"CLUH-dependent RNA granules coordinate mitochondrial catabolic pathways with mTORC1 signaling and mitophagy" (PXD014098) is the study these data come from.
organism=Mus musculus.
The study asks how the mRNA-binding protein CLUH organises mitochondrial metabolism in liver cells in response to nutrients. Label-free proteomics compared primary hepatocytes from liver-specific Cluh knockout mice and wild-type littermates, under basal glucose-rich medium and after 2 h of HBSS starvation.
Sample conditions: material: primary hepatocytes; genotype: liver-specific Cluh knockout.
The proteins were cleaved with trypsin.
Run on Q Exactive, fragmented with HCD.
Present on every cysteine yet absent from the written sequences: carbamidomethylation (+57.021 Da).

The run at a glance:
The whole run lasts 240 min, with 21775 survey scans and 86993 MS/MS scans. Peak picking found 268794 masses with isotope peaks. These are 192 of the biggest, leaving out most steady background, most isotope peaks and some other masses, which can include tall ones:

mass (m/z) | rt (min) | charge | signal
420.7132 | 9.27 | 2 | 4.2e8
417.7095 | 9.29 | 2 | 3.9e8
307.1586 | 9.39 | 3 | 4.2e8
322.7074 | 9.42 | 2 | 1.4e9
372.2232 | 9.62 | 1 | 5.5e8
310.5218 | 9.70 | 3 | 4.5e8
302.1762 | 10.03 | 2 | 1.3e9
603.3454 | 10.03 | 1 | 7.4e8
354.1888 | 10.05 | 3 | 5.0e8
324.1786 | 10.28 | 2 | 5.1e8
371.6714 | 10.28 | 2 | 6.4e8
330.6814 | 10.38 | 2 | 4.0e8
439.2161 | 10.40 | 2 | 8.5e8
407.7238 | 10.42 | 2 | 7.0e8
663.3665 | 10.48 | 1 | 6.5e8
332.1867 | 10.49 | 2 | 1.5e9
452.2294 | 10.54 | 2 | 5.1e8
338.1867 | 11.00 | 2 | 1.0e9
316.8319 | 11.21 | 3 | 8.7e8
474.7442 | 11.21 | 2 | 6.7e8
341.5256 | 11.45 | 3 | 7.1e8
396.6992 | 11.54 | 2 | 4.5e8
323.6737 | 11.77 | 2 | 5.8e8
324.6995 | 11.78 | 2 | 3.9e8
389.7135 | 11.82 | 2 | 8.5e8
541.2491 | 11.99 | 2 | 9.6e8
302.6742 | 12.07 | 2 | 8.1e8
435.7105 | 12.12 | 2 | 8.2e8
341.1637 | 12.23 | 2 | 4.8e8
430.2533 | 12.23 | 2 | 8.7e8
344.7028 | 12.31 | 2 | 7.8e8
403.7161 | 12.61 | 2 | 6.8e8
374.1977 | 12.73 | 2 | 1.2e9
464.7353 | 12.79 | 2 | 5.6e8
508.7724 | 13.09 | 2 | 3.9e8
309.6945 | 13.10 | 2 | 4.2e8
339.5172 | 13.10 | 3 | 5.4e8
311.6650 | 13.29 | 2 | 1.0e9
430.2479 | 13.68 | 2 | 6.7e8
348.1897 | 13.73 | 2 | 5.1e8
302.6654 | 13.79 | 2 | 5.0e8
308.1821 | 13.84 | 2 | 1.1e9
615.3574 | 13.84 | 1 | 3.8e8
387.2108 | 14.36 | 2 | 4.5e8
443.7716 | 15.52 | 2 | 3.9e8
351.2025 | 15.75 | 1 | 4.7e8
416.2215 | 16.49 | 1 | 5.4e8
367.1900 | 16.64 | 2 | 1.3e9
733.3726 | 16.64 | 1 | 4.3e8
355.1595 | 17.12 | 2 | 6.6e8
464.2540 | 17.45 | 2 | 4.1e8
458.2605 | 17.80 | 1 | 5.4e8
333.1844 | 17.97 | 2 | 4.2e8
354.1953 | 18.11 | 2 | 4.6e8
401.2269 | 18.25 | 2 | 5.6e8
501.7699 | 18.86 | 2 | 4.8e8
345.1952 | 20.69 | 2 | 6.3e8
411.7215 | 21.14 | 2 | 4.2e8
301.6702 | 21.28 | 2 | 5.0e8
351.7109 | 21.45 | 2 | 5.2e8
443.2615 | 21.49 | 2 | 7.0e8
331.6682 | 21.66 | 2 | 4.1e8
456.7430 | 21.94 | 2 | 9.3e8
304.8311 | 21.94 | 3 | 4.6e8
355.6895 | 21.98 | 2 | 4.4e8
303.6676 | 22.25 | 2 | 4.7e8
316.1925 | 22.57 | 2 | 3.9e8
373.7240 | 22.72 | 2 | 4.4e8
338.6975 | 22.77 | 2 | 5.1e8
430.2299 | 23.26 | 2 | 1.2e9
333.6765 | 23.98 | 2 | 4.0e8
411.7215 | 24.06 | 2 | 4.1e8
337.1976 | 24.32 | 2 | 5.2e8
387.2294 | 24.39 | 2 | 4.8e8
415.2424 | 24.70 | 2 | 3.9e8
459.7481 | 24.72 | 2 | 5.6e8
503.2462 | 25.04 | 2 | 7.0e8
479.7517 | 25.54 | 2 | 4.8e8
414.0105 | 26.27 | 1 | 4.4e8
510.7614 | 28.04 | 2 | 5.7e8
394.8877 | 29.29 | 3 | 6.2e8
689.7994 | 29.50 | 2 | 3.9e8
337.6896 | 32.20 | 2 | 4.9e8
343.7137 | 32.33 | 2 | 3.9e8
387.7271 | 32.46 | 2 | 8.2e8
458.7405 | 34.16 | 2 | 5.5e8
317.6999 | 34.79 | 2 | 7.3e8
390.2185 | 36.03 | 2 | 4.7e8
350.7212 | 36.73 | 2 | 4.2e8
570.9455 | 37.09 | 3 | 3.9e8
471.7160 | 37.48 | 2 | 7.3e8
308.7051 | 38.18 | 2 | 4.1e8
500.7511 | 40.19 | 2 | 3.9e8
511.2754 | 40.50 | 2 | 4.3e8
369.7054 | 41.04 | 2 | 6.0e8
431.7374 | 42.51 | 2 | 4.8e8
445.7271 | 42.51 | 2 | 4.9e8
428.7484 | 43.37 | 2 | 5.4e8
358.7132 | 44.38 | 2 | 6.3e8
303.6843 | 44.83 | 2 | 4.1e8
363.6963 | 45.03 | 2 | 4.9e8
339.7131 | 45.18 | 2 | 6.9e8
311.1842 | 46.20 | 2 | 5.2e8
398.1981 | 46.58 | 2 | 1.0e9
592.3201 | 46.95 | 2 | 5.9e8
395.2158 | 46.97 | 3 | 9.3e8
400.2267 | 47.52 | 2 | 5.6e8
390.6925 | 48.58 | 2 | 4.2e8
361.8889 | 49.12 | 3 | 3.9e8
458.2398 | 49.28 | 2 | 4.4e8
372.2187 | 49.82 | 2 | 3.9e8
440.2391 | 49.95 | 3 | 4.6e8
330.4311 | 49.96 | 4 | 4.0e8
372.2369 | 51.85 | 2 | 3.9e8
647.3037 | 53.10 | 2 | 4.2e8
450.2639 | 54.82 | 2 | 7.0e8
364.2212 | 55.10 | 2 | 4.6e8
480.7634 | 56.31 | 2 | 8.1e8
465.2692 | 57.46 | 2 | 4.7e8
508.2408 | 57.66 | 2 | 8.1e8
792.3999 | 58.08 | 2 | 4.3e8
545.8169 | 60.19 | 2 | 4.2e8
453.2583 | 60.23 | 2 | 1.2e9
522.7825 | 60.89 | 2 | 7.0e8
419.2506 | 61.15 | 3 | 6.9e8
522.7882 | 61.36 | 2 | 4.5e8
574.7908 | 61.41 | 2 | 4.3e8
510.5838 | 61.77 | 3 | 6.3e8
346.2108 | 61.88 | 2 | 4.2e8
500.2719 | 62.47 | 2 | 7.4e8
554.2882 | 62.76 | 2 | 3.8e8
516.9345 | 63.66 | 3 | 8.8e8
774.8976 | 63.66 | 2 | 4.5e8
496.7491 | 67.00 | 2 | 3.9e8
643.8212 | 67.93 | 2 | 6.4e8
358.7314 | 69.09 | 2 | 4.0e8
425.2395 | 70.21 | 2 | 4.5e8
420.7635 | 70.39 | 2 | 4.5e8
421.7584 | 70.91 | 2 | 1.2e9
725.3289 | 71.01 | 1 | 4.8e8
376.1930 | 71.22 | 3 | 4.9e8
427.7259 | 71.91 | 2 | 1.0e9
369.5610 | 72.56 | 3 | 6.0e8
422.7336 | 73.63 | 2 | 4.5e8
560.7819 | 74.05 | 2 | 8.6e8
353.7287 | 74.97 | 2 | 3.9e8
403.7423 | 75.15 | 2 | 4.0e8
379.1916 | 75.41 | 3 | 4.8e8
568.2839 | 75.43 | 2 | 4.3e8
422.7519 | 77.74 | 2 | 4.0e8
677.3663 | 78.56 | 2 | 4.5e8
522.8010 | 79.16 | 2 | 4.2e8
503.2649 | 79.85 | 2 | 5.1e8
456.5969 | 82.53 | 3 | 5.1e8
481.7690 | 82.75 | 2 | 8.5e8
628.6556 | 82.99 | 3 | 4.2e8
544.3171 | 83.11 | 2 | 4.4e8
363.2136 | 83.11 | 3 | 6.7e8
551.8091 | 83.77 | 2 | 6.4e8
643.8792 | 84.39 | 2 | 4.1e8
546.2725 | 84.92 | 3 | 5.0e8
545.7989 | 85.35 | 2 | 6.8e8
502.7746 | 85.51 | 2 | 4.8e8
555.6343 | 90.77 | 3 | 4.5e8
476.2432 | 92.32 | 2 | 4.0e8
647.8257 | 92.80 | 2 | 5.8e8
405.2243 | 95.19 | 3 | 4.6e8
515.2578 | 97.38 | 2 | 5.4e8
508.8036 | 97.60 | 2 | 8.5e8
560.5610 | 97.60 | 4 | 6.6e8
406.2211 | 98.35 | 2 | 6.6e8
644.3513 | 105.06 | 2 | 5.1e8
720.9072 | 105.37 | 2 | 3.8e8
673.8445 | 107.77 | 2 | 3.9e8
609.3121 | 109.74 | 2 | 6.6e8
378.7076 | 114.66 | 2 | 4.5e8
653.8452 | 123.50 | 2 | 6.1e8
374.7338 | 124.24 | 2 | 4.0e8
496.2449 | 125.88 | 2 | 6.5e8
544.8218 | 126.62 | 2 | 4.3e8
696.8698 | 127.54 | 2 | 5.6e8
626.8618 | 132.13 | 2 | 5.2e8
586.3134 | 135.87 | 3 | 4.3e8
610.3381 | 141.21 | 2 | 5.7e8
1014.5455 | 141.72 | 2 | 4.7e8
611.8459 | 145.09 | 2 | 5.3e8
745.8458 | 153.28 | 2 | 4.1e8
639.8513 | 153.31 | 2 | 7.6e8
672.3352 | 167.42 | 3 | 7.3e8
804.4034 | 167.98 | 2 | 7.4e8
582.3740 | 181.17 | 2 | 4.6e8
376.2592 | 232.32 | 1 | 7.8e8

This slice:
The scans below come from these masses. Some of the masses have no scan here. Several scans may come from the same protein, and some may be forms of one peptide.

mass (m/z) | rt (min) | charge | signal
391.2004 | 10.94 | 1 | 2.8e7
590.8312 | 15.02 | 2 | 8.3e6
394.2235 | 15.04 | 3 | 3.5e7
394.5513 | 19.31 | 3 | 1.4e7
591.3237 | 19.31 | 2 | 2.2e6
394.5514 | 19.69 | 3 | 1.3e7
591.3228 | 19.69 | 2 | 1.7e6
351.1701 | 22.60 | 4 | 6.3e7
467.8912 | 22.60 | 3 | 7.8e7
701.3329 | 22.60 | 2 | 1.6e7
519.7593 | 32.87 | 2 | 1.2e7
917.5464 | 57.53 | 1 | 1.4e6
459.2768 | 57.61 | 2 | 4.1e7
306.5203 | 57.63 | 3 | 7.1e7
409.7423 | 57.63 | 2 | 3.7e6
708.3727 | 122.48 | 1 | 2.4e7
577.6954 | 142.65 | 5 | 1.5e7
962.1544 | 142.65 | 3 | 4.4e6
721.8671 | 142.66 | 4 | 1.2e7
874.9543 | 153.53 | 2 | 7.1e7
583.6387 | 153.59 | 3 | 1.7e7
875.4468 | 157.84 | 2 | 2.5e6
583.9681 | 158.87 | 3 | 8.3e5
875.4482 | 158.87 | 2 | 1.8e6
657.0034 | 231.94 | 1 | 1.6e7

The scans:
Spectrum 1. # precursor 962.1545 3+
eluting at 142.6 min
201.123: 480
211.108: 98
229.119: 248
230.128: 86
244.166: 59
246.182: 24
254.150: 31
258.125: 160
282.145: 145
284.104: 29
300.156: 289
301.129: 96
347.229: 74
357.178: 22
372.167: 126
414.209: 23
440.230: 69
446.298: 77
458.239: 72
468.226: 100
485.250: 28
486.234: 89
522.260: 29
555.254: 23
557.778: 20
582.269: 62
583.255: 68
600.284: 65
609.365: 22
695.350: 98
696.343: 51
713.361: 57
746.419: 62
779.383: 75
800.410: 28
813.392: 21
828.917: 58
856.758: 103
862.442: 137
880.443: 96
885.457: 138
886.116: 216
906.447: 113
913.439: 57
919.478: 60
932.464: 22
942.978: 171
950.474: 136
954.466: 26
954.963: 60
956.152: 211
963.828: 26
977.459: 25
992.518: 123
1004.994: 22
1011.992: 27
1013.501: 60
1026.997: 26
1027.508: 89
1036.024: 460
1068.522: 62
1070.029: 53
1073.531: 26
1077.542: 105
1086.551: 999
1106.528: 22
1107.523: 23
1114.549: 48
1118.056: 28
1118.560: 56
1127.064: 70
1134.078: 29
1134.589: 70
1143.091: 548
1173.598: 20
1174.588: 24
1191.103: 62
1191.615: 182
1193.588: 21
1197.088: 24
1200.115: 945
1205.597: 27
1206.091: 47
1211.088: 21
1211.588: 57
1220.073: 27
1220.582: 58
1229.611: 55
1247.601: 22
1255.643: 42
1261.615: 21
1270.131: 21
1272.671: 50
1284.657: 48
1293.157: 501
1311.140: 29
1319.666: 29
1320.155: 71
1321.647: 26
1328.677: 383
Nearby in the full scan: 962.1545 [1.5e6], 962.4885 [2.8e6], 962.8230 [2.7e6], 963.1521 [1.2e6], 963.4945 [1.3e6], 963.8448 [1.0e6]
Identified fragments: 246.182: y2, 347.229: y3, 446.298: y4, 609.365: y5, 746.419: y6, 906.447: y7, 522.260: y8^2+, 1114.549: y9, 557.778: y9^2+, 779.383: y13^2+, 828.917: y14^2+, 885.457: y15^2+, 942.978: y16^2+, 992.518: y17^2+, 1036.024: y18^2+, 1086.551: y19^2+, 1143.091: y20^2+, 1200.115: y21^2+, 1293.157: y22^2+, 862.442: y22^3+, 1328.677: y23^2+, 886.116: y23^3+, 229.119: b2, 300.156: b3, 486.234: b4, 600.284: b5, 713.361: b6, 1070.029: b19^2+, 1220.073: b21^2+, 1320.155: b23^2+, 1027.508: y18-NH3^2+, 1077.542: y19-H2O^2+, 1134.078: y20-H2O^2+, 1134.589: y20-NH3^2+, 1191.103: y21-H2O^2+, 1191.615: y21-NH3^2+, 1284.657: y22-NH3^2+, 1319.666: y23-H2O^2+, 211.108: b2-H2O, 282.145: b3-H2O, 468.226: b4-H2O, 582.269: b5-H2O, 583.255: b5-NH3, 695.350: b6-H2O, 696.343: b6-NH3, 1211.588: b11-NH3, 1211.088: b21-H2O^2+, 1311.140: b23-H2O^2+, 201.123: a2, 458.239: a4, 956.152: parent-H2O^3+, 230.128: internal AW-CO, 258.125: internal AW, 301.129: internal WN, 372.167: internal AWN, 485.250: internal AWNL, 1220.582: b21^2+ isotope
Best candidate: EVAWNLTSVDLVRASEAHCHYVTVK
Reliability: high, 99%
Source protein: Peroxisomal acyl-coenzyme A oxidase 1 (Acox1, Q9R0H0)

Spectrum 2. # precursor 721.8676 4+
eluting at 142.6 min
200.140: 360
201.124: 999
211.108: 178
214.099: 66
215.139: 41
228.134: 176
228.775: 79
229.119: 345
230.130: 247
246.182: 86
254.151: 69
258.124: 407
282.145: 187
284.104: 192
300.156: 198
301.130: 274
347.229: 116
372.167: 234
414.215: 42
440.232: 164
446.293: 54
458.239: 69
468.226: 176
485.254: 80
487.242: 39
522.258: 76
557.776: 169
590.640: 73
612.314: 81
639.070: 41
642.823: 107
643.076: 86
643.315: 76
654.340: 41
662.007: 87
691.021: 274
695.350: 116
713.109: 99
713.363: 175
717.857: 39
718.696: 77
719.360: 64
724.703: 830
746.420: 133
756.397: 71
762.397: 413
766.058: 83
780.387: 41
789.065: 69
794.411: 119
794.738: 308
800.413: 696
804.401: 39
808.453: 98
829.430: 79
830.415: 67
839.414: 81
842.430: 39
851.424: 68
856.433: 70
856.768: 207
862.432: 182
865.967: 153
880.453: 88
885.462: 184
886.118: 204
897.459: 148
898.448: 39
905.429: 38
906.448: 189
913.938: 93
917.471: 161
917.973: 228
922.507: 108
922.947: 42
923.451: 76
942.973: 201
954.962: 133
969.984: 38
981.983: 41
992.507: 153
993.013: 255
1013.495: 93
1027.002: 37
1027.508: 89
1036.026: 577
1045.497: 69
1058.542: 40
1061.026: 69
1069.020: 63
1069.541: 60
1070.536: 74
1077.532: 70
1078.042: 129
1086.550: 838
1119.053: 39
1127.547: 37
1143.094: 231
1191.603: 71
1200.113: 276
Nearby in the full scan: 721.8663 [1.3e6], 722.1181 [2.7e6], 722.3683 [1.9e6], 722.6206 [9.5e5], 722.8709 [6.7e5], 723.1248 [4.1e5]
Same neutral mass as scan 1, at another charge and at about the same time. Shared peaks include that scan's y16^2+, y17^2+, y18^2+, y19^2+, y20^2+, y21^2+, y22^3+ and y23^3+.
Identified fragments: 246.182: y2, 347.229: y3, 446.293: y4, 746.420: y6, 906.448: y7, 522.258: y8^2+, 557.776: y9^2+, 885.462: y15^2+, 590.640: y15^3+, 942.973: y16^2+, 992.507: y17^2+, 662.007: y17^3+, 1036.026: y18^2+, 691.021: y18^3+, 1086.550: y19^2+, 724.703: y19^3+, 1143.094: y20^2+, 762.397: y20^3+, 1200.113: y21^2+, 800.413: y21^3+, 862.432: y22^3+, 886.118: y23^3+, 229.119: b2, 300.156: b3, 713.363: b6, 215.139: y4-NH3^2+, 1027.508: y18-NH3^2+, 1077.532: y19-H2O^2+, 1078.042: y19-NH3^2+, 1191.603: y21-NH3^2+, 211.108: b2-H2O, 282.145: b3-H2O, 468.226: b4-H2O, 695.350: b6-H2O, 1061.026: b19-H2O^2+, 201.124: a2, 200.140: internal NL-CO, 228.134: internal NL, 230.130: internal AW-CO, 258.124: internal AW, 301.130: internal WN, 372.167: internal AWN, 414.215: internal WNL, 485.254: internal AWNL, 993.013: y17^2+ isotope
Best candidate: EVAWNLTSVDLVRASEAHCHYVTVK
Reliability: high, 99%
Source protein: Peroxisomal acyl-coenzyme A oxidase 1 (Acox1, Q9R0H0)

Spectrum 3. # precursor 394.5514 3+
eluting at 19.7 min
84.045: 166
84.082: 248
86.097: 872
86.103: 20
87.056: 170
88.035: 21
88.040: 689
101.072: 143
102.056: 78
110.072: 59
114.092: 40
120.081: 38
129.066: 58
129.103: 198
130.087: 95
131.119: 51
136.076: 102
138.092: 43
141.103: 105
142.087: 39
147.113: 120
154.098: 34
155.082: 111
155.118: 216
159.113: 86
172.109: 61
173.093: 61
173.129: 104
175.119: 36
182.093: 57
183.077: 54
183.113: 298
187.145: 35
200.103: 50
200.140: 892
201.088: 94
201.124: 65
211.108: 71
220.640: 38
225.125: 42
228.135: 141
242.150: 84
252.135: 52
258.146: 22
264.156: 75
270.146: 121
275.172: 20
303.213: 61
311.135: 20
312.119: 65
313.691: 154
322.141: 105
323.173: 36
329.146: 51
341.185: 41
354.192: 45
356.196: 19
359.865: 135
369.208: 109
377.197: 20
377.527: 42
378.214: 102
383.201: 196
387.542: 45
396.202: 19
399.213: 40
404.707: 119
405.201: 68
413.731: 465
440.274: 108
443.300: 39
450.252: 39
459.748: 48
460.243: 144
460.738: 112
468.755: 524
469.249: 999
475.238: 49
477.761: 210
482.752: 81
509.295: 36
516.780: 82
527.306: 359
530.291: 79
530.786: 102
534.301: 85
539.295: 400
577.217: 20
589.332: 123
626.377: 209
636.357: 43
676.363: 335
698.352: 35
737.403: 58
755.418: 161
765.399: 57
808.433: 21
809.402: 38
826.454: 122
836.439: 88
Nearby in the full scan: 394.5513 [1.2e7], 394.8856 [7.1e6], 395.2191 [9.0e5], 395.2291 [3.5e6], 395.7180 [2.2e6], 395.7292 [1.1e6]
Identified fragments: 147.113: y1, 303.213: y2, 440.274: y3, 220.640: y3^2+, 527.306: y4, 264.156: y4^2+, 626.377: y5, 313.691: y5^2+, 755.418: y6, 378.214: y6^2+, 826.454: y7, 413.731: y7^2+, 477.761: y8^2+, 534.301: y9^2+, 228.135: b2, 356.196: b3, 129.103: y1-H2O, 130.087: y1-NH3, 509.295: y4-H2O, 737.403: y6-H2O, 369.208: y6-H2O^2+, 468.755: y8-H2O^2+, 469.249: y8-NH3^2+, 211.108: b2-NH3, 87.056: a1, 200.140: a2, 172.109: internal QA-CO, 173.093: internal AQ[+0.9840]-CO, 200.103: internal QA, 201.088: internal AQ[+0.9840], 242.150: internal LQ, 329.146: internal QAQ[+0.9840], 84.045: imm Q-NH3, 84.082: imm K-NH3, 86.097: imm L/I, 101.072: imm Q, 110.072: imm H
Best candidate: NLQAQ[+0.9840]VSHRK
Reliability: high, 99%
Source protein: Peroxisomal acyl-coenzyme A oxidase 1 (Acox1, Q9R0H0)

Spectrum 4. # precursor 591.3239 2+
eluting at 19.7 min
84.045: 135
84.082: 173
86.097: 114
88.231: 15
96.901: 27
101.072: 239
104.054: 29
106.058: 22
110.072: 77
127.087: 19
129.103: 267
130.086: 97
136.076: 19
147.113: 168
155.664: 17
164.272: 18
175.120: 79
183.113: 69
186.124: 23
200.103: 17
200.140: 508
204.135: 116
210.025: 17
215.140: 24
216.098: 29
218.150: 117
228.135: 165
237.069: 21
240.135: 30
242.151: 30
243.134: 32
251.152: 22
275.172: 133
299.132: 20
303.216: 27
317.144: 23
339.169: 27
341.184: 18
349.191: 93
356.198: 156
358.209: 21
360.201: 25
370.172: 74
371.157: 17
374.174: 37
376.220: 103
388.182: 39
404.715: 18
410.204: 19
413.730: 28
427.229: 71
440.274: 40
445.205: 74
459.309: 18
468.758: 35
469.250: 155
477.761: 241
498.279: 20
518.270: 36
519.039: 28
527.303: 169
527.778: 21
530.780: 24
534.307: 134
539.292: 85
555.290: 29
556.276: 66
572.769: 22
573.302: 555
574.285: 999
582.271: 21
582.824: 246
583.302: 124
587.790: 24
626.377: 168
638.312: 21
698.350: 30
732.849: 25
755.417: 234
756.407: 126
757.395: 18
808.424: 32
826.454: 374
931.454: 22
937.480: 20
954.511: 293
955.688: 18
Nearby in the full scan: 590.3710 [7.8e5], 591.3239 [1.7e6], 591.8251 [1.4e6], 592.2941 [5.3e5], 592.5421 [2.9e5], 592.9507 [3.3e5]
Same neutral mass as scan 3, at another charge and at about the same time. The peaks in common include scan 3's y3, y4, y5, y6, y7, y7^2+, y8^2+ and y9^2+.
Identified fragments: 147.113: y1, 303.216: y2, 440.274: y3, 527.303: y4, 626.377: y5, 755.417: y6, 826.454: y7, 413.730: y7^2+, 954.511: y8, 477.761: y8^2+, 534.307: y9^2+, 228.135: b2, 356.198: b3, 427.229: b4, 556.276: b5, 518.270: b9^2+, 129.103: y1-H2O, 130.086: y1-NH3, 937.480: y8-NH3, 468.758: y8-H2O^2+, 469.250: y8-NH3^2+, 339.169: b3-NH3, 410.204: b4-NH3, 638.312: b6-NH3, 200.140: a2, 200.103: internal QA, 242.151: internal LQ, 84.045: imm Q-NH3, 84.082: imm K-NH3, 86.097: imm L/I, 101.072: imm Q, 110.072: imm H
Best candidate: NLQAQ[+0.9840]VSHRK
Reliability: high, 99%
Source protein: Peroxisomal acyl-coenzyme A oxidase 1 (Acox1, Q9R0H0)

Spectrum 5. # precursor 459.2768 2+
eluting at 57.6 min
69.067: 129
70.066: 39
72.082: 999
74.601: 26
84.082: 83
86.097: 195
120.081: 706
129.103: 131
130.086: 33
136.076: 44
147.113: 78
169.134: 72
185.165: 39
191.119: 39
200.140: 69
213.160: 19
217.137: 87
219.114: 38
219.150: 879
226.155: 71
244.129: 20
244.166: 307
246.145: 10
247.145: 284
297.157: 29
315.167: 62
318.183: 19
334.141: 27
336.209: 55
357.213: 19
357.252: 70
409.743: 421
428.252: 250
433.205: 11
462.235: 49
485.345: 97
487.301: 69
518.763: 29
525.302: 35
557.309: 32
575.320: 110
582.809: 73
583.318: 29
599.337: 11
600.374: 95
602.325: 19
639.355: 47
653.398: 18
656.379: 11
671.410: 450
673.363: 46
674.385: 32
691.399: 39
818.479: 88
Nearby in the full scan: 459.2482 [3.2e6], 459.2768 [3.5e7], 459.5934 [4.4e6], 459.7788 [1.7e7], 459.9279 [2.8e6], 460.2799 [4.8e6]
Identified fragments: 147.113: y1, 244.166: y2, 357.252: y3, 485.345: y4, 600.374: y5, 671.410: y6, 336.209: y6^2+, 818.479: y7, 409.743: y7^2+, 247.145: b2, 318.183: b3, 433.205: b4, 674.385: b6, 129.103: y1-H2O, 130.086: y1-NH3, 226.155: y2-H2O, 653.398: y6-H2O, 656.379: b6-H2O, 219.150: a2, 191.119: internal FA-CO, 219.114: internal FA, 244.129: internal DK, 315.167: internal ADK, 334.141: internal FAD, 357.213: internal DKL, 428.252: internal ADKL, 462.235: internal FADK, 70.066: imm P, 72.082: imm V, 84.082: imm K-NH3, 86.097: imm L/I, 120.081: imm F
Best candidate: VFADKLPK
Reliability: high, 99%
Source protein: Peroxisomal acyl-coenzyme A oxidase 1 (Acox1, Q9R0H0)

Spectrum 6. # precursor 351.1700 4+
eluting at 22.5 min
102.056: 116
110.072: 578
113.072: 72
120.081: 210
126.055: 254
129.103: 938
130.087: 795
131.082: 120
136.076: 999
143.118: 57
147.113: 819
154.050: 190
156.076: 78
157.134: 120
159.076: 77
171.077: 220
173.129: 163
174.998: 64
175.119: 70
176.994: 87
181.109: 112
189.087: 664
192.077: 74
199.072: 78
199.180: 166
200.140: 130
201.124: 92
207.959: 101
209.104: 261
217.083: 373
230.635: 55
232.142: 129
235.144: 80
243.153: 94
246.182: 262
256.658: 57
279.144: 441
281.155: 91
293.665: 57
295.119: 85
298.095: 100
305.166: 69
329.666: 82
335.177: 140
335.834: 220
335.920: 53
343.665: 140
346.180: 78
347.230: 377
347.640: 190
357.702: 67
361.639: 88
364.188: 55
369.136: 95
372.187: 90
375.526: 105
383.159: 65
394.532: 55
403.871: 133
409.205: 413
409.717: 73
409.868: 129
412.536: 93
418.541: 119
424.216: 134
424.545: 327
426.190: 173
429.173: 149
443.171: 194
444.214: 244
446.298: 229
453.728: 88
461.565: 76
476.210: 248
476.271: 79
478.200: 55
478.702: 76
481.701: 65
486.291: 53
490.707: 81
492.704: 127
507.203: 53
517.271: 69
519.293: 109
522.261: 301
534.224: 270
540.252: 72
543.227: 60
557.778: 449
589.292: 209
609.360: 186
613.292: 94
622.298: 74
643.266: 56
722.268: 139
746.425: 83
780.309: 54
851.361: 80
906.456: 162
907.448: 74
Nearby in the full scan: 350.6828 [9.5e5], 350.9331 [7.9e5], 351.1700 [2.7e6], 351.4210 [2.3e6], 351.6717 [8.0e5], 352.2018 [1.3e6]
Relative to scan 2, this peptide measures about 1482.79 Da lighter. Recurring here: that scan's y2, y3, y4, y6, y7, y8^2+ and y9^2+.
Identified fragments: 147.113: y1, 246.182: y2, 347.230: y3, 446.298: y4, 609.360: y5, 746.425: y6, 906.456: y7, 453.728: y7^2+, 522.261: y8^2+, 557.778: y9^2+, 372.187: y9^3+, 622.298: y10^2+, 444.214: y11^3+, 159.076: b2, 129.103: y1-H2O, 130.087: y1-NH3, 613.292: y10-H2O^2+, 478.200: b5-H2O, 131.082: a2, 364.188: internal YVT, 369.136: internal AHC, 102.056: imm E, 110.072: imm H, 136.076: imm Y
Best candidate: ASEAHCHYVTVK
Reliability: high, 99%
Source protein: Peroxisomal acyl-coenzyme A oxidase 1 (Acox1, Q9R0H0)

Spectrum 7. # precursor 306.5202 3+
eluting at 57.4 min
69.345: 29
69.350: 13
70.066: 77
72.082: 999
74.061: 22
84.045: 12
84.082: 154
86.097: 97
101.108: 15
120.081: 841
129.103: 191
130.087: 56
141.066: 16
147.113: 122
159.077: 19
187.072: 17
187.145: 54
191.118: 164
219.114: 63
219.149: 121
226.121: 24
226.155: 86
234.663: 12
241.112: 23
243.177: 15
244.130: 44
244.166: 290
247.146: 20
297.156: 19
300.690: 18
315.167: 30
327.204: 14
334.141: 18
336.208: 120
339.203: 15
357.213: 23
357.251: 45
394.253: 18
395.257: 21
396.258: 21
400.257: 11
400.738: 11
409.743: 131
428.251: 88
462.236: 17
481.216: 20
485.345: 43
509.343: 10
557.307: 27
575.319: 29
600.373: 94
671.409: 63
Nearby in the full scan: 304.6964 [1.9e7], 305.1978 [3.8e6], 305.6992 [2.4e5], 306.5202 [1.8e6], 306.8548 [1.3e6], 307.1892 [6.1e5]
Same neutral mass as scan 5, at another charge and at about the same time. Recurring here: that scan's y1, y2, y3, y4, y5, y6, y6^2+ and y7^2+.
Identified fragments: 147.113: y1, 74.061: y1^2+, 244.166: y2, 357.251: y3, 485.345: y4, 243.177: y4^2+, 600.373: y5, 300.690: y5^2+, 671.409: y6, 336.208: y6^2+, 409.743: y7^2+, 247.146: b2, 129.103: y1-H2O, 130.087: y1-NH3, 226.155: y2-H2O, 234.663: y4-NH3^2+, 327.204: y6-H2O^2+, 400.738: y7-H2O^2+, 219.149: a2, 159.077: internal AD-CO, 187.072: internal AD, 191.118: internal FA-CO, 219.114: internal FA, 244.130: internal DK, 315.167: internal ADK, 334.141: internal FAD, 357.213: internal DKL, 428.251: internal ADKL, 462.236: internal FADK, 70.066: imm P, 72.082: imm V, 84.082: imm K-NH3, 86.097: imm L/I, 101.108: imm K, 120.081: imm F
Best candidate: VFADKLPK
Reliability: high, 99%
Source protein: Peroxisomal acyl-coenzyme A oxidase 1 (Acox1, Q9R0H0)

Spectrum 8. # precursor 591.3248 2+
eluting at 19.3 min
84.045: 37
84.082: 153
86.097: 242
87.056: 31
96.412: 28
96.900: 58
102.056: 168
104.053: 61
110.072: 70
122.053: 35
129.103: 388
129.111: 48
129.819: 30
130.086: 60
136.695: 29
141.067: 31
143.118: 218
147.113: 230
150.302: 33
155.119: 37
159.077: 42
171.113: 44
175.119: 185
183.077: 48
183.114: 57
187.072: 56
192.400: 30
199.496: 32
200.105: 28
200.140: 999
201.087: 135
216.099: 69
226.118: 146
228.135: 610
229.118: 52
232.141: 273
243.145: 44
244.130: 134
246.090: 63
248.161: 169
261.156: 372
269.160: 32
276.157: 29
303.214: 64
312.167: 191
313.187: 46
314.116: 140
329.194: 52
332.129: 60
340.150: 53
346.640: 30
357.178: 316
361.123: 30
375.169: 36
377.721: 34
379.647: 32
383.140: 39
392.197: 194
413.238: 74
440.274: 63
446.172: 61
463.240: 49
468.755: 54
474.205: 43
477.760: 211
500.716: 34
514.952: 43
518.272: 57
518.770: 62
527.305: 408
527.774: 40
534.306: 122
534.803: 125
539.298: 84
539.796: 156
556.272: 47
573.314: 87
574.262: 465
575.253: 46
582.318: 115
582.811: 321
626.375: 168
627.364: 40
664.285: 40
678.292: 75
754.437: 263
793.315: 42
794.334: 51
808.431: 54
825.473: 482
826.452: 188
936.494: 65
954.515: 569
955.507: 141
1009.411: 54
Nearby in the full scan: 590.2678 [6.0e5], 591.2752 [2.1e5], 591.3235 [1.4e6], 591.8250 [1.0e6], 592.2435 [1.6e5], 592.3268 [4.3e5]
The same precursor as scan 4 and at about the same time. A modification may sit on another residue here, which would move the fragments between the two sites. Shared peaks include scan 4's y1, y2, y3, y4, y5, y8, y8^2+ and y9^2+.
Identified fragments: 147.113: y1, 303.214: y2, 440.274: y3, 527.305: y4, 626.375: y5, 754.437: y6, 377.721: y6^2+, 825.473: y7, 413.238: y7^2+, 954.515: y8, 477.760: y8^2+, 534.306: y9^2+, 228.135: b2, 357.178: b3, 556.272: b5, 518.272: b9^2+, 129.103: y1-H2O, 130.086: y1-NH3, 936.494: y8-H2O, 468.755: y8-H2O^2+, 340.150: b3-NH3, 87.056: a1, 200.140: a2, 582.318: parent-H2O^2+, 582.811: parent-NH3^2+, 200.105: internal AQ, 201.087: internal Q[+0.9840]A, 84.045: imm Q-NH3, 84.082: imm K-NH3, 86.097: imm L/I, 110.072: imm H, 518.770: b9^2+ isotope, 534.803: y9^2+ isotope
Best candidate: NLQ[+0.9840]AQVSHRK
Reliability: high, 99%
Source protein: Peroxisomal acyl-coenzyme A oxidase 1 (Acox1, Q9R0H0)

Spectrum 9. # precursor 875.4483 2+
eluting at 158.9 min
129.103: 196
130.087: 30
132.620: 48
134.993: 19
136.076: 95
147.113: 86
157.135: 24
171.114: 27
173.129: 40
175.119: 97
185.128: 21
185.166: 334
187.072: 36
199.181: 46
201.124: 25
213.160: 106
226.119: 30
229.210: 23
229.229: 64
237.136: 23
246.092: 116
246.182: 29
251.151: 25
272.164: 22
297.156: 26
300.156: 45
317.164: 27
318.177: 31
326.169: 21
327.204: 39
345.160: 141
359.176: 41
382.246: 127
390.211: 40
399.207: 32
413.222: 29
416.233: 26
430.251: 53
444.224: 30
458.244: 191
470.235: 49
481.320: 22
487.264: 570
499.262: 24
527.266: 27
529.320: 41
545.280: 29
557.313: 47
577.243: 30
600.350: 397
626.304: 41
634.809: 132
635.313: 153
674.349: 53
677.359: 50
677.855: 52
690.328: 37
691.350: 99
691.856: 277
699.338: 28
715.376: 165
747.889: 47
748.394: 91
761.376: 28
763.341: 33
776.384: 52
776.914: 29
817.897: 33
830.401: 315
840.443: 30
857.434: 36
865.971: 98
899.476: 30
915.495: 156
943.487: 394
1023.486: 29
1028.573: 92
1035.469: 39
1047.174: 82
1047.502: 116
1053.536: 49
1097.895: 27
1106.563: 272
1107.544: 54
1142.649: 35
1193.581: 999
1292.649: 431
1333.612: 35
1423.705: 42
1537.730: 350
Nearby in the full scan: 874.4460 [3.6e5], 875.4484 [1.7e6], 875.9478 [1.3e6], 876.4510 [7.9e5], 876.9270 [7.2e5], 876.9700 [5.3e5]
Identified fragments: 175.119: y1, 390.211: y3, 487.264: y4, 600.350: y5, 715.376: y6, 830.401: y7, 943.487: y8, 1193.581: y10, 1292.649: y11, 1537.730: y14, 213.160: b2, 327.204: b4, 458.244: b5, 557.313: b6, 470.235: y4-NH3, 185.166: a2, 430.251: a5, 529.320: a6, 246.092: internal GGM, 326.169: internal DLP, 345.160: internal VGGM, 136.076: imm Y
Best candidate: LVGGMVSYLN[+0.9840]DLPSQR
Reliability: high, 99%
Source protein: Peroxisomal acyl-coenzyme A oxidase 1 (Acox1, Q9R0H0)

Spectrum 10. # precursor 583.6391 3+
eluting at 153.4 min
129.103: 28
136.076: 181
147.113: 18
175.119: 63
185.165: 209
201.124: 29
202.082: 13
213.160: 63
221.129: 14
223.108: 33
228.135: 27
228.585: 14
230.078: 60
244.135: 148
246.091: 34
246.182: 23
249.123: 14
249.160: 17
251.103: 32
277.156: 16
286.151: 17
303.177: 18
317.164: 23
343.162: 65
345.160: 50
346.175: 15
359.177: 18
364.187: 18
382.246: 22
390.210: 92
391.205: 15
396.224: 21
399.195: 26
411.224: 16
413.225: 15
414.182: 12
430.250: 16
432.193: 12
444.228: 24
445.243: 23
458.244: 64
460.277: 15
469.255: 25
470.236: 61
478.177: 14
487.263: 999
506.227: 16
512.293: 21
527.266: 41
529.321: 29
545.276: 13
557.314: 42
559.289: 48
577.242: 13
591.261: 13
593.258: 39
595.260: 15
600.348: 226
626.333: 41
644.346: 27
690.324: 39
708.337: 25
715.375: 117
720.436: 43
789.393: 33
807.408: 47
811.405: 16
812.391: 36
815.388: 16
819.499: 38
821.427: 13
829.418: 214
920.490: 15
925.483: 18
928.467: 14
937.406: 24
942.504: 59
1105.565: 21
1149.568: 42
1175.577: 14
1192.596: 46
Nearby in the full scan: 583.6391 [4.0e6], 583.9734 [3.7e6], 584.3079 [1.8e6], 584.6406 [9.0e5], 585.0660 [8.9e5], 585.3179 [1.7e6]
Compared with scan 9, the neutral mass is about 0.99 Da lighter. Shared peaks include scan 9's b2, b5, b6, y1, y3, y4, y5 and y6. Shifted by that mass: that scan's y7 to 829.418, y8 to 942.504, y10 to 1192.596.
Identified fragments: 175.119: y1, 303.177: y2, 390.210: y3, 487.263: y4, 244.135: y4^2+, 600.348: y5, 715.375: y6, 829.418: y7, 942.504: y8, 1105.565: y9, 1192.596: y10, 213.160: b2, 458.244: b5, 557.314: b6, 644.346: b7, 807.408: b8, 920.490: b9, 1149.568: b11, 286.151: y2-NH3, 469.255: y4-H2O, 470.236: y4-NH3, 811.405: y7-H2O, 812.391: y7-NH3, 925.483: y8-NH3, 1175.577: y10-NH3, 626.333: b7-H2O, 789.393: b8-H2O, 185.165: a2, 430.250: a5, 529.321: a6, 202.082: internal ND-CO, 223.108: internal SY-CO, 228.135: internal LN, 230.078: internal ND, 246.091: internal GGM, 249.160: internal YL-CO, 251.103: internal SY, 277.156: internal YL, 343.162: internal LND, 345.160: internal VGGM, 346.175: internal SYL-H2O, 364.187: internal SYL, 506.227: internal YLND, 136.076: imm Y
Best candidate: LVGGMVSYLNDLPSQR
Reliability: high, 99%
Source protein: Peroxisomal acyl-coenzyme A oxidase 1 (Acox1, Q9R0H0)

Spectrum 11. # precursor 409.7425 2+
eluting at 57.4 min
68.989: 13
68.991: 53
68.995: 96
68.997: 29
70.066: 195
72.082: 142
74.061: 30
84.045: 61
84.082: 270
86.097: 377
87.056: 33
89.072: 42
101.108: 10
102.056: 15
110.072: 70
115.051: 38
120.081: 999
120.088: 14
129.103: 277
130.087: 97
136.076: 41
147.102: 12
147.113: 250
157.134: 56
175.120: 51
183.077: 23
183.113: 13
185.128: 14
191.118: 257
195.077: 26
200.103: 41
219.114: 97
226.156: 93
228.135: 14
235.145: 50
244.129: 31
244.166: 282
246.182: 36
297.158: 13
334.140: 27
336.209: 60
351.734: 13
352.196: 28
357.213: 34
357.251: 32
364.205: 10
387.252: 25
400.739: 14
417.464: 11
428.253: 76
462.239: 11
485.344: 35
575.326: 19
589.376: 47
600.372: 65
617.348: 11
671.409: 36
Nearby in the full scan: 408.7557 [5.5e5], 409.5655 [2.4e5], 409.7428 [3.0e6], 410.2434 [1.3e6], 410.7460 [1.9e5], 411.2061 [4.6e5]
Compared with scan 7, this peptide measures about 99.07 Da lighter. The two peak together, so the shorter may have broken off the longer in the ion source. Shared peaks include scan 7's y1, y2, y3, y4, y5, y6 and y6^2+.
Identified fragments: 147.113: y1, 244.166: y2, 357.251: y3, 485.344: y4, 600.372: y5, 671.409: y6, 336.209: y6^2+, 219.114: b2, 334.140: b3, 462.239: b4, 575.326: b5, 129.103: y1-H2O, 130.087: y1-NH3, 226.156: y2-H2O, 191.118: a2, 400.739: parent-H2O^2+, 244.129: internal DK, 357.213: internal DKL, 428.253: internal ADKL, 70.066: imm P, 84.082: imm K-NH3, 86.097: imm L/I, 101.108: imm K, 120.081: imm F
Best candidate: FADKLPK
Reliability: high, 99%
Source protein: Peroxisomal acyl-coenzyme A oxidase 1 (Acox1, Q9R0H0)

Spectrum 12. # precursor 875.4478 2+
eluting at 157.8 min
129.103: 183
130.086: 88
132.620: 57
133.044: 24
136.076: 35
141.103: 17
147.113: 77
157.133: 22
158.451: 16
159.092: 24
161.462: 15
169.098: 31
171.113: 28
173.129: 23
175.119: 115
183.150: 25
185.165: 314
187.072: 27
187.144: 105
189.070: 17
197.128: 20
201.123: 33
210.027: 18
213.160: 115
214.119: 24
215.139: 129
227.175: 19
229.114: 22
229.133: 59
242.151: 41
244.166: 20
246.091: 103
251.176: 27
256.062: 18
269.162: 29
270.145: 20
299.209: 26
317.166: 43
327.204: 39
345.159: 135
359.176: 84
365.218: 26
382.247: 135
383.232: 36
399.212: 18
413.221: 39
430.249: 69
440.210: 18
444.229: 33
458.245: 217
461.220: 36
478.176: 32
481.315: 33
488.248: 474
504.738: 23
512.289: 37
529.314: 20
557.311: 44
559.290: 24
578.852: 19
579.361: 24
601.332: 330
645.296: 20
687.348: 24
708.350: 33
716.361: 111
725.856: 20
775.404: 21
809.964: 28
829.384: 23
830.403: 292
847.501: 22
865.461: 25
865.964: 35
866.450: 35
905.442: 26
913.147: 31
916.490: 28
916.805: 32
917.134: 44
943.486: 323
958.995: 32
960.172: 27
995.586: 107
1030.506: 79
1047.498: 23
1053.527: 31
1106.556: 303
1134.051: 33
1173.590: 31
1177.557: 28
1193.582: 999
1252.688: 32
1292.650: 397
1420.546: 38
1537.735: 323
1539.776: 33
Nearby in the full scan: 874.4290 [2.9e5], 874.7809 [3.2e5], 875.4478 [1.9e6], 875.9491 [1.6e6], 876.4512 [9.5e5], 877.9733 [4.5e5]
The same precursor as scan 9. A modification may sit on another residue here, which would move the fragments between the two sites. Recurring here: scan 9's b5, b6, y1, y7, y8, y10, y11 and y14.
Identified fragments: 175.119: y1, 488.248: y4, 601.332: y5, 716.361: y6, 830.403: y7, 943.486: y8, 1106.556: y9, 1193.582: y10, 1292.650: y11, 1537.735: y14, 213.160: b2, 327.204: b4, 458.245: b5, 557.311: b6, 185.165: a2, 299.209: a4, 430.249: a5, 529.314: a6, 866.450: parent-H2O^2+, 189.070: internal GM, 214.119: internal VGG, 246.091: internal GGM, 345.159: internal VGGM, 136.076: imm Y
Best candidate: LVGGMVSYLNDLPSQ[+0.9840]R
Reliability: fairly high, 95%
Source protein: Peroxisomal acyl-coenzyme A oxidase 1 (Acox1, Q9R0H0)

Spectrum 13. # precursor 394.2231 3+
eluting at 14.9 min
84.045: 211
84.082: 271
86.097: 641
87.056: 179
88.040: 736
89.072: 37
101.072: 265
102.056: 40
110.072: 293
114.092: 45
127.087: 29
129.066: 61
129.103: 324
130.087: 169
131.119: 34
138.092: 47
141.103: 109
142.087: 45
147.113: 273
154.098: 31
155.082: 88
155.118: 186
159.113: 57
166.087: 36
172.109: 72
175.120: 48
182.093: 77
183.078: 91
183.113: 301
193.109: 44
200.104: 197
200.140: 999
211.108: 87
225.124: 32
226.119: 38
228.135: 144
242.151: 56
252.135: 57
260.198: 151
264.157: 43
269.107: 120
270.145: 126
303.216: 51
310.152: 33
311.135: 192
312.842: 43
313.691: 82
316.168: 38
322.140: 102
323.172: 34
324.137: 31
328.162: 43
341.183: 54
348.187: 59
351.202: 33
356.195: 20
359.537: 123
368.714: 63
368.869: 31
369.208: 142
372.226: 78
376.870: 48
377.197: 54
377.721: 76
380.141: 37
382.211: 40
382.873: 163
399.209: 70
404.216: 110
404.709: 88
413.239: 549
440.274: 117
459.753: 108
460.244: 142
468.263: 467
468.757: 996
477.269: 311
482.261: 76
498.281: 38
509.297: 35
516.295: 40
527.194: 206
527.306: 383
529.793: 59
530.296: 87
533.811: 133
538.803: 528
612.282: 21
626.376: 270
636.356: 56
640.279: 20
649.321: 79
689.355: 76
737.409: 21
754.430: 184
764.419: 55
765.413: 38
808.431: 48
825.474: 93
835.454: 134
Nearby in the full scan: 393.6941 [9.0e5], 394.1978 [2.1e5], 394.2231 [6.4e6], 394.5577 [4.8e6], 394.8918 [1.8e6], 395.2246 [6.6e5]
Compared with scan 3, the neutral mass is about 0.98 Da lighter. Recurring here: that scan's b3, y1, y2, y3, y4, y4^2+, y5 and y5^2+. Shifted by that mass, divided by the ion's charge: scan 3's y6 to 754.430, y6^2+ to 377.721, y7 to 825.474, y7^2+ to 413.239, y8^2+ to 477.269.
Identified fragments: 147.113: y1, 303.216: y2, 440.274: y3, 527.306: y4, 264.157: y4^2+, 626.376: y5, 313.691: y5^2+, 754.430: y6, 377.721: y6^2+, 825.474: y7, 413.239: y7^2+, 477.269: y8^2+, 533.811: y9^2+, 228.135: b2, 356.195: b3, 129.103: y1-H2O, 130.087: y1-NH3, 509.297: y4-H2O, 737.409: y6-NH3, 368.714: y6-H2O^2+, 369.208: y6-NH3^2+, 468.263: y8-H2O^2+, 468.757: y8-NH3^2+, 211.108: b2-NH3, 87.056: a1, 200.140: a2, 172.109: internal QA-CO, 200.104: internal QA, 242.151: internal LQ, 328.162: internal QAQ, 84.045: imm Q-NH3, 84.082: imm K-NH3, 86.097: imm L/I, 101.072: imm Q, 110.072: imm H
Best candidate: NLQAQVSHRK
Reliability: high, 99%
Source protein: Peroxisomal acyl-coenzyme A oxidase 1 (Acox1, Q9R0H0)

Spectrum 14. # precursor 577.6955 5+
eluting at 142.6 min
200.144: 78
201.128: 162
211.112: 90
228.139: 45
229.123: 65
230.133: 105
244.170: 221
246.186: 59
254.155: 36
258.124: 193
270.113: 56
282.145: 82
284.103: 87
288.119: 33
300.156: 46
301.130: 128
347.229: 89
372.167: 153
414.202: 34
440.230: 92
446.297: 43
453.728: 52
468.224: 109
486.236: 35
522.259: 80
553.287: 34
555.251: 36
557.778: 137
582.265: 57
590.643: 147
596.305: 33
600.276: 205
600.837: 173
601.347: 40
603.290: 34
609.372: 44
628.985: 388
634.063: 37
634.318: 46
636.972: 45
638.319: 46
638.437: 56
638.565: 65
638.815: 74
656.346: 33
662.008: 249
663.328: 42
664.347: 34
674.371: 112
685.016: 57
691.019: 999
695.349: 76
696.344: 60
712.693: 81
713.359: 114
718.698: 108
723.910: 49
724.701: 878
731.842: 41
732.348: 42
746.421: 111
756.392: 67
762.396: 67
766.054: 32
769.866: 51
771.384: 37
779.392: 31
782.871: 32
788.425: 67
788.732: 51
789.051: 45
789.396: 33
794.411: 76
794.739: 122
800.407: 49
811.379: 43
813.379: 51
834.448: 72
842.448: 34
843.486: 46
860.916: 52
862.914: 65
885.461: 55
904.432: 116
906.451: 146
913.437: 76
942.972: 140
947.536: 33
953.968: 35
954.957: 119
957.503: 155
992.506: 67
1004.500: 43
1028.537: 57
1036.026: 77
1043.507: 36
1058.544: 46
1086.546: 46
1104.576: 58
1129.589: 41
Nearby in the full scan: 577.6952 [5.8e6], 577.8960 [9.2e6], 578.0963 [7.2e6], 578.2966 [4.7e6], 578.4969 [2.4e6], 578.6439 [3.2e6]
The same neutral mass as scan 2, in a different charge state and at about the same time. Shared peaks include scan 2's y17^2+, y17^3+, y18^2+, y18^3+, y19^2+, y19^3+, y20^3+ and y21^3+.
Identified fragments: 347.229: y3, 446.297: y4, 746.421: y6, 906.451: y7, 453.728: y7^2+, 1043.507: y8, 522.259: y8^2+, 557.778: y9^2+, 779.392: y13^2+, 885.461: y15^2+, 590.643: y15^3+, 942.972: y16^2+, 628.985: y16^3+, 992.506: y17^2+, 662.008: y17^3+, 1036.026: y18^2+, 691.019: y18^3+, 1086.546: y19^2+, 724.701: y19^3+, 762.396: y20^3+, 800.407: y21^3+, 300.156: b3, 486.236: b4, 600.276: b5, 713.359: b6, 282.145: b3-H2O, 468.224: b4-H2O, 582.265: b5-H2O, 695.349: b6-H2O, 696.344: b6-NH3, 258.124: internal AW, 288.119: internal ASE, 301.130: internal WN, 372.167: internal AWN
Best candidate: EVAWNLTSVDLVRASEAHCHYVTVK
Reliability: high, 99%
Source protein: Peroxisomal acyl-coenzyme A oxidase 1 (Acox1, Q9R0H0)

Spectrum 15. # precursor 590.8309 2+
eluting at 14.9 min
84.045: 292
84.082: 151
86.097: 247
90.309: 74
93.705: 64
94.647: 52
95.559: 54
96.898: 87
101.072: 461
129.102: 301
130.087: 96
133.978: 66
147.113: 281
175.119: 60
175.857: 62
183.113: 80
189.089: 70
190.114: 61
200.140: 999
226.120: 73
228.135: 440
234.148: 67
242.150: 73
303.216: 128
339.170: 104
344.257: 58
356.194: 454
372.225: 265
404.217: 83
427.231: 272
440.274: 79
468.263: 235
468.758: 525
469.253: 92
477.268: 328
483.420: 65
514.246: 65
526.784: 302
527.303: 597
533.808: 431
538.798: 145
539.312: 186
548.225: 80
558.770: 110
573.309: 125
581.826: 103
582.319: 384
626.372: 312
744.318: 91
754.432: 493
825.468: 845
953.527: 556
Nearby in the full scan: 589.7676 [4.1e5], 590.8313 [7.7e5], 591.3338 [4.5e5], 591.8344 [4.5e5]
The same neutral mass as scan 13, in a different charge state and at about the same time. The peaks in common include that scan's y2, y3, y4, y5, y6, y7, y8^2+ and y9^2+.
Identified fragments: 147.113: y1, 303.216: y2, 440.274: y3, 527.303: y4, 626.372: y5, 754.432: y6, 825.468: y7, 953.527: y8, 477.268: y8^2+, 533.808: y9^2+, 228.135: b2, 356.194: b3, 427.231: b4, 129.102: y1-H2O, 130.087: y1-NH3, 468.263: y8-H2O^2+, 468.758: y8-NH3^2+, 339.170: b3-NH3, 200.140: a2, 581.826: parent-H2O^2+, 582.319: parent-NH3^2+, 242.150: internal LQ, 84.045: imm Q-NH3, 84.082: imm K-NH3, 86.097: imm L/I, 101.072: imm Q
Best candidate: NLQAQVSHRK
Reliability: high, 99%
Source protein: Peroxisomal acyl-coenzyme A oxidase 1 (Acox1, Q9R0H0)

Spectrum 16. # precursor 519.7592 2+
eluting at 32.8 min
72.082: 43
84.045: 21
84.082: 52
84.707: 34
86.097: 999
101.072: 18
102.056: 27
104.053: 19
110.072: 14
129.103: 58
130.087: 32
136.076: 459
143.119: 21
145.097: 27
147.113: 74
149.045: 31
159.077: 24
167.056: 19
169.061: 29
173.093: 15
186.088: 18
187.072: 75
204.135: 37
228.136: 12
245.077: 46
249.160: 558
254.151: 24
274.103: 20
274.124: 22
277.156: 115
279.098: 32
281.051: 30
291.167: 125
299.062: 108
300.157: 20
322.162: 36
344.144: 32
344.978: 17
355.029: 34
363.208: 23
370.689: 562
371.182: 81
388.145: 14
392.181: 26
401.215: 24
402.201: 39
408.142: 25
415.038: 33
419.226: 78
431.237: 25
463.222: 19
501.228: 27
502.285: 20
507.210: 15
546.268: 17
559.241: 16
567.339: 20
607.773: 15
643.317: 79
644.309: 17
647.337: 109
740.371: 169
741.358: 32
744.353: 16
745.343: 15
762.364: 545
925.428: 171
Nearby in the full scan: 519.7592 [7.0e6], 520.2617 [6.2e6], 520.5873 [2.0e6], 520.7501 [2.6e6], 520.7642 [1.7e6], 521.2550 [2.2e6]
Identified fragments: 147.113: y1, 204.135: y2, 291.167: y3, 419.226: y4, 647.337: y6, 762.364: y7, 925.428: y8, 463.222: y8^2+, 277.156: b2, 392.181: b3, 129.103: y1-H2O, 130.087: y1-NH3, 401.215: y4-H2O, 402.201: y4-NH3, 744.353: y7-H2O, 745.343: y7-NH3, 249.160: a2, 228.136: internal VQ, 245.077: internal DQ[+0.9840], 279.098: internal YD, 344.144: internal DQ[+0.9840]V, 408.142: internal YDQ[+0.9840], 507.210: internal YDQ[+0.9840]V, 72.082: imm V, 84.045: imm Q-NH3, 84.082: imm K-NH3, 86.097: imm L/I, 101.072: imm Q, 136.076: imm Y
Best candidate: IYDQ[+0.9840]VQSGK
Reliability: high, 98%
Source protein: Peroxisomal acyl-coenzyme A oxidase 1 (Acox1, Q9R0H0)

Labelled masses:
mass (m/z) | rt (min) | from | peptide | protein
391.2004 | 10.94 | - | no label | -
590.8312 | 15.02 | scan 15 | NLQAQVSHRK | Acox1
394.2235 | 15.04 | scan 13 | NLQAQVSHRK | Acox1
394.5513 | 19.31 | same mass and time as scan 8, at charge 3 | NLQ[+0.9840]AQVSHRK | Acox1
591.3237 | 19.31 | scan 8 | NLQ[+0.9840]AQVSHRK | Acox1
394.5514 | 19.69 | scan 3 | NLQAQ[+0.9840]VSHRK | Acox1
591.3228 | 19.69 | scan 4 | NLQAQ[+0.9840]VSHRK | Acox1
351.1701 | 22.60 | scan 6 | ASEAHCHYVTVK | Acox1
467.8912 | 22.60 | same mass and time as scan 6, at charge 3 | ASEAHCHYVTVK | Acox1
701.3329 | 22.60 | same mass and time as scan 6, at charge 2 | ASEAHCHYVTVK | Acox1
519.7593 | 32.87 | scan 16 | IYDQ[+0.9840]VQSGK | Acox1
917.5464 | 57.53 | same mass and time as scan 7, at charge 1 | VFADKLPK | Acox1
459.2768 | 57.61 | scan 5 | VFADKLPK | Acox1
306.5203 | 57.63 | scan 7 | VFADKLPK | Acox1
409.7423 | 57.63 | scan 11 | FADKLPK | Acox1
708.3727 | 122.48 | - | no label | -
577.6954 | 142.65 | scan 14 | EVAWNLTSVDLVRASEAHCHYVTVK | Acox1
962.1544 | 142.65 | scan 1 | EVAWNLTSVDLVRASEAHCHYVTVK | Acox1
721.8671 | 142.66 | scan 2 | EVAWNLTSVDLVRASEAHCHYVTVK | Acox1
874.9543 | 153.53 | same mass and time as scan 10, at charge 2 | LVGGMVSYLNDLPSQR | Acox1
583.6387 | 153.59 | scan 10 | LVGGMVSYLNDLPSQR | Acox1
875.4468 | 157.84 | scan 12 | LVGGMVSYLNDLPSQ[+0.9840]R | Acox1
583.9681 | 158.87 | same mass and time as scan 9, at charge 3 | LVGGMVSYLN[+0.9840]DLPSQR | Acox1
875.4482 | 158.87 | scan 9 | LVGGMVSYLN[+0.9840]DLPSQR | Acox1
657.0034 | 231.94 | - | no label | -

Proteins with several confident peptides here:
- Scans 1, 2, 3, 4, 5, 6, 7, 8, 9, 10, 11, 12, 13, 14, 15 and 16: 7 peptides of Peroxisomal acyl-coenzyme A oxidase 1 (Acox1, Q9R0H0). These scans cover residues 438-462, 501-510 and 513-545 of its 661 residues.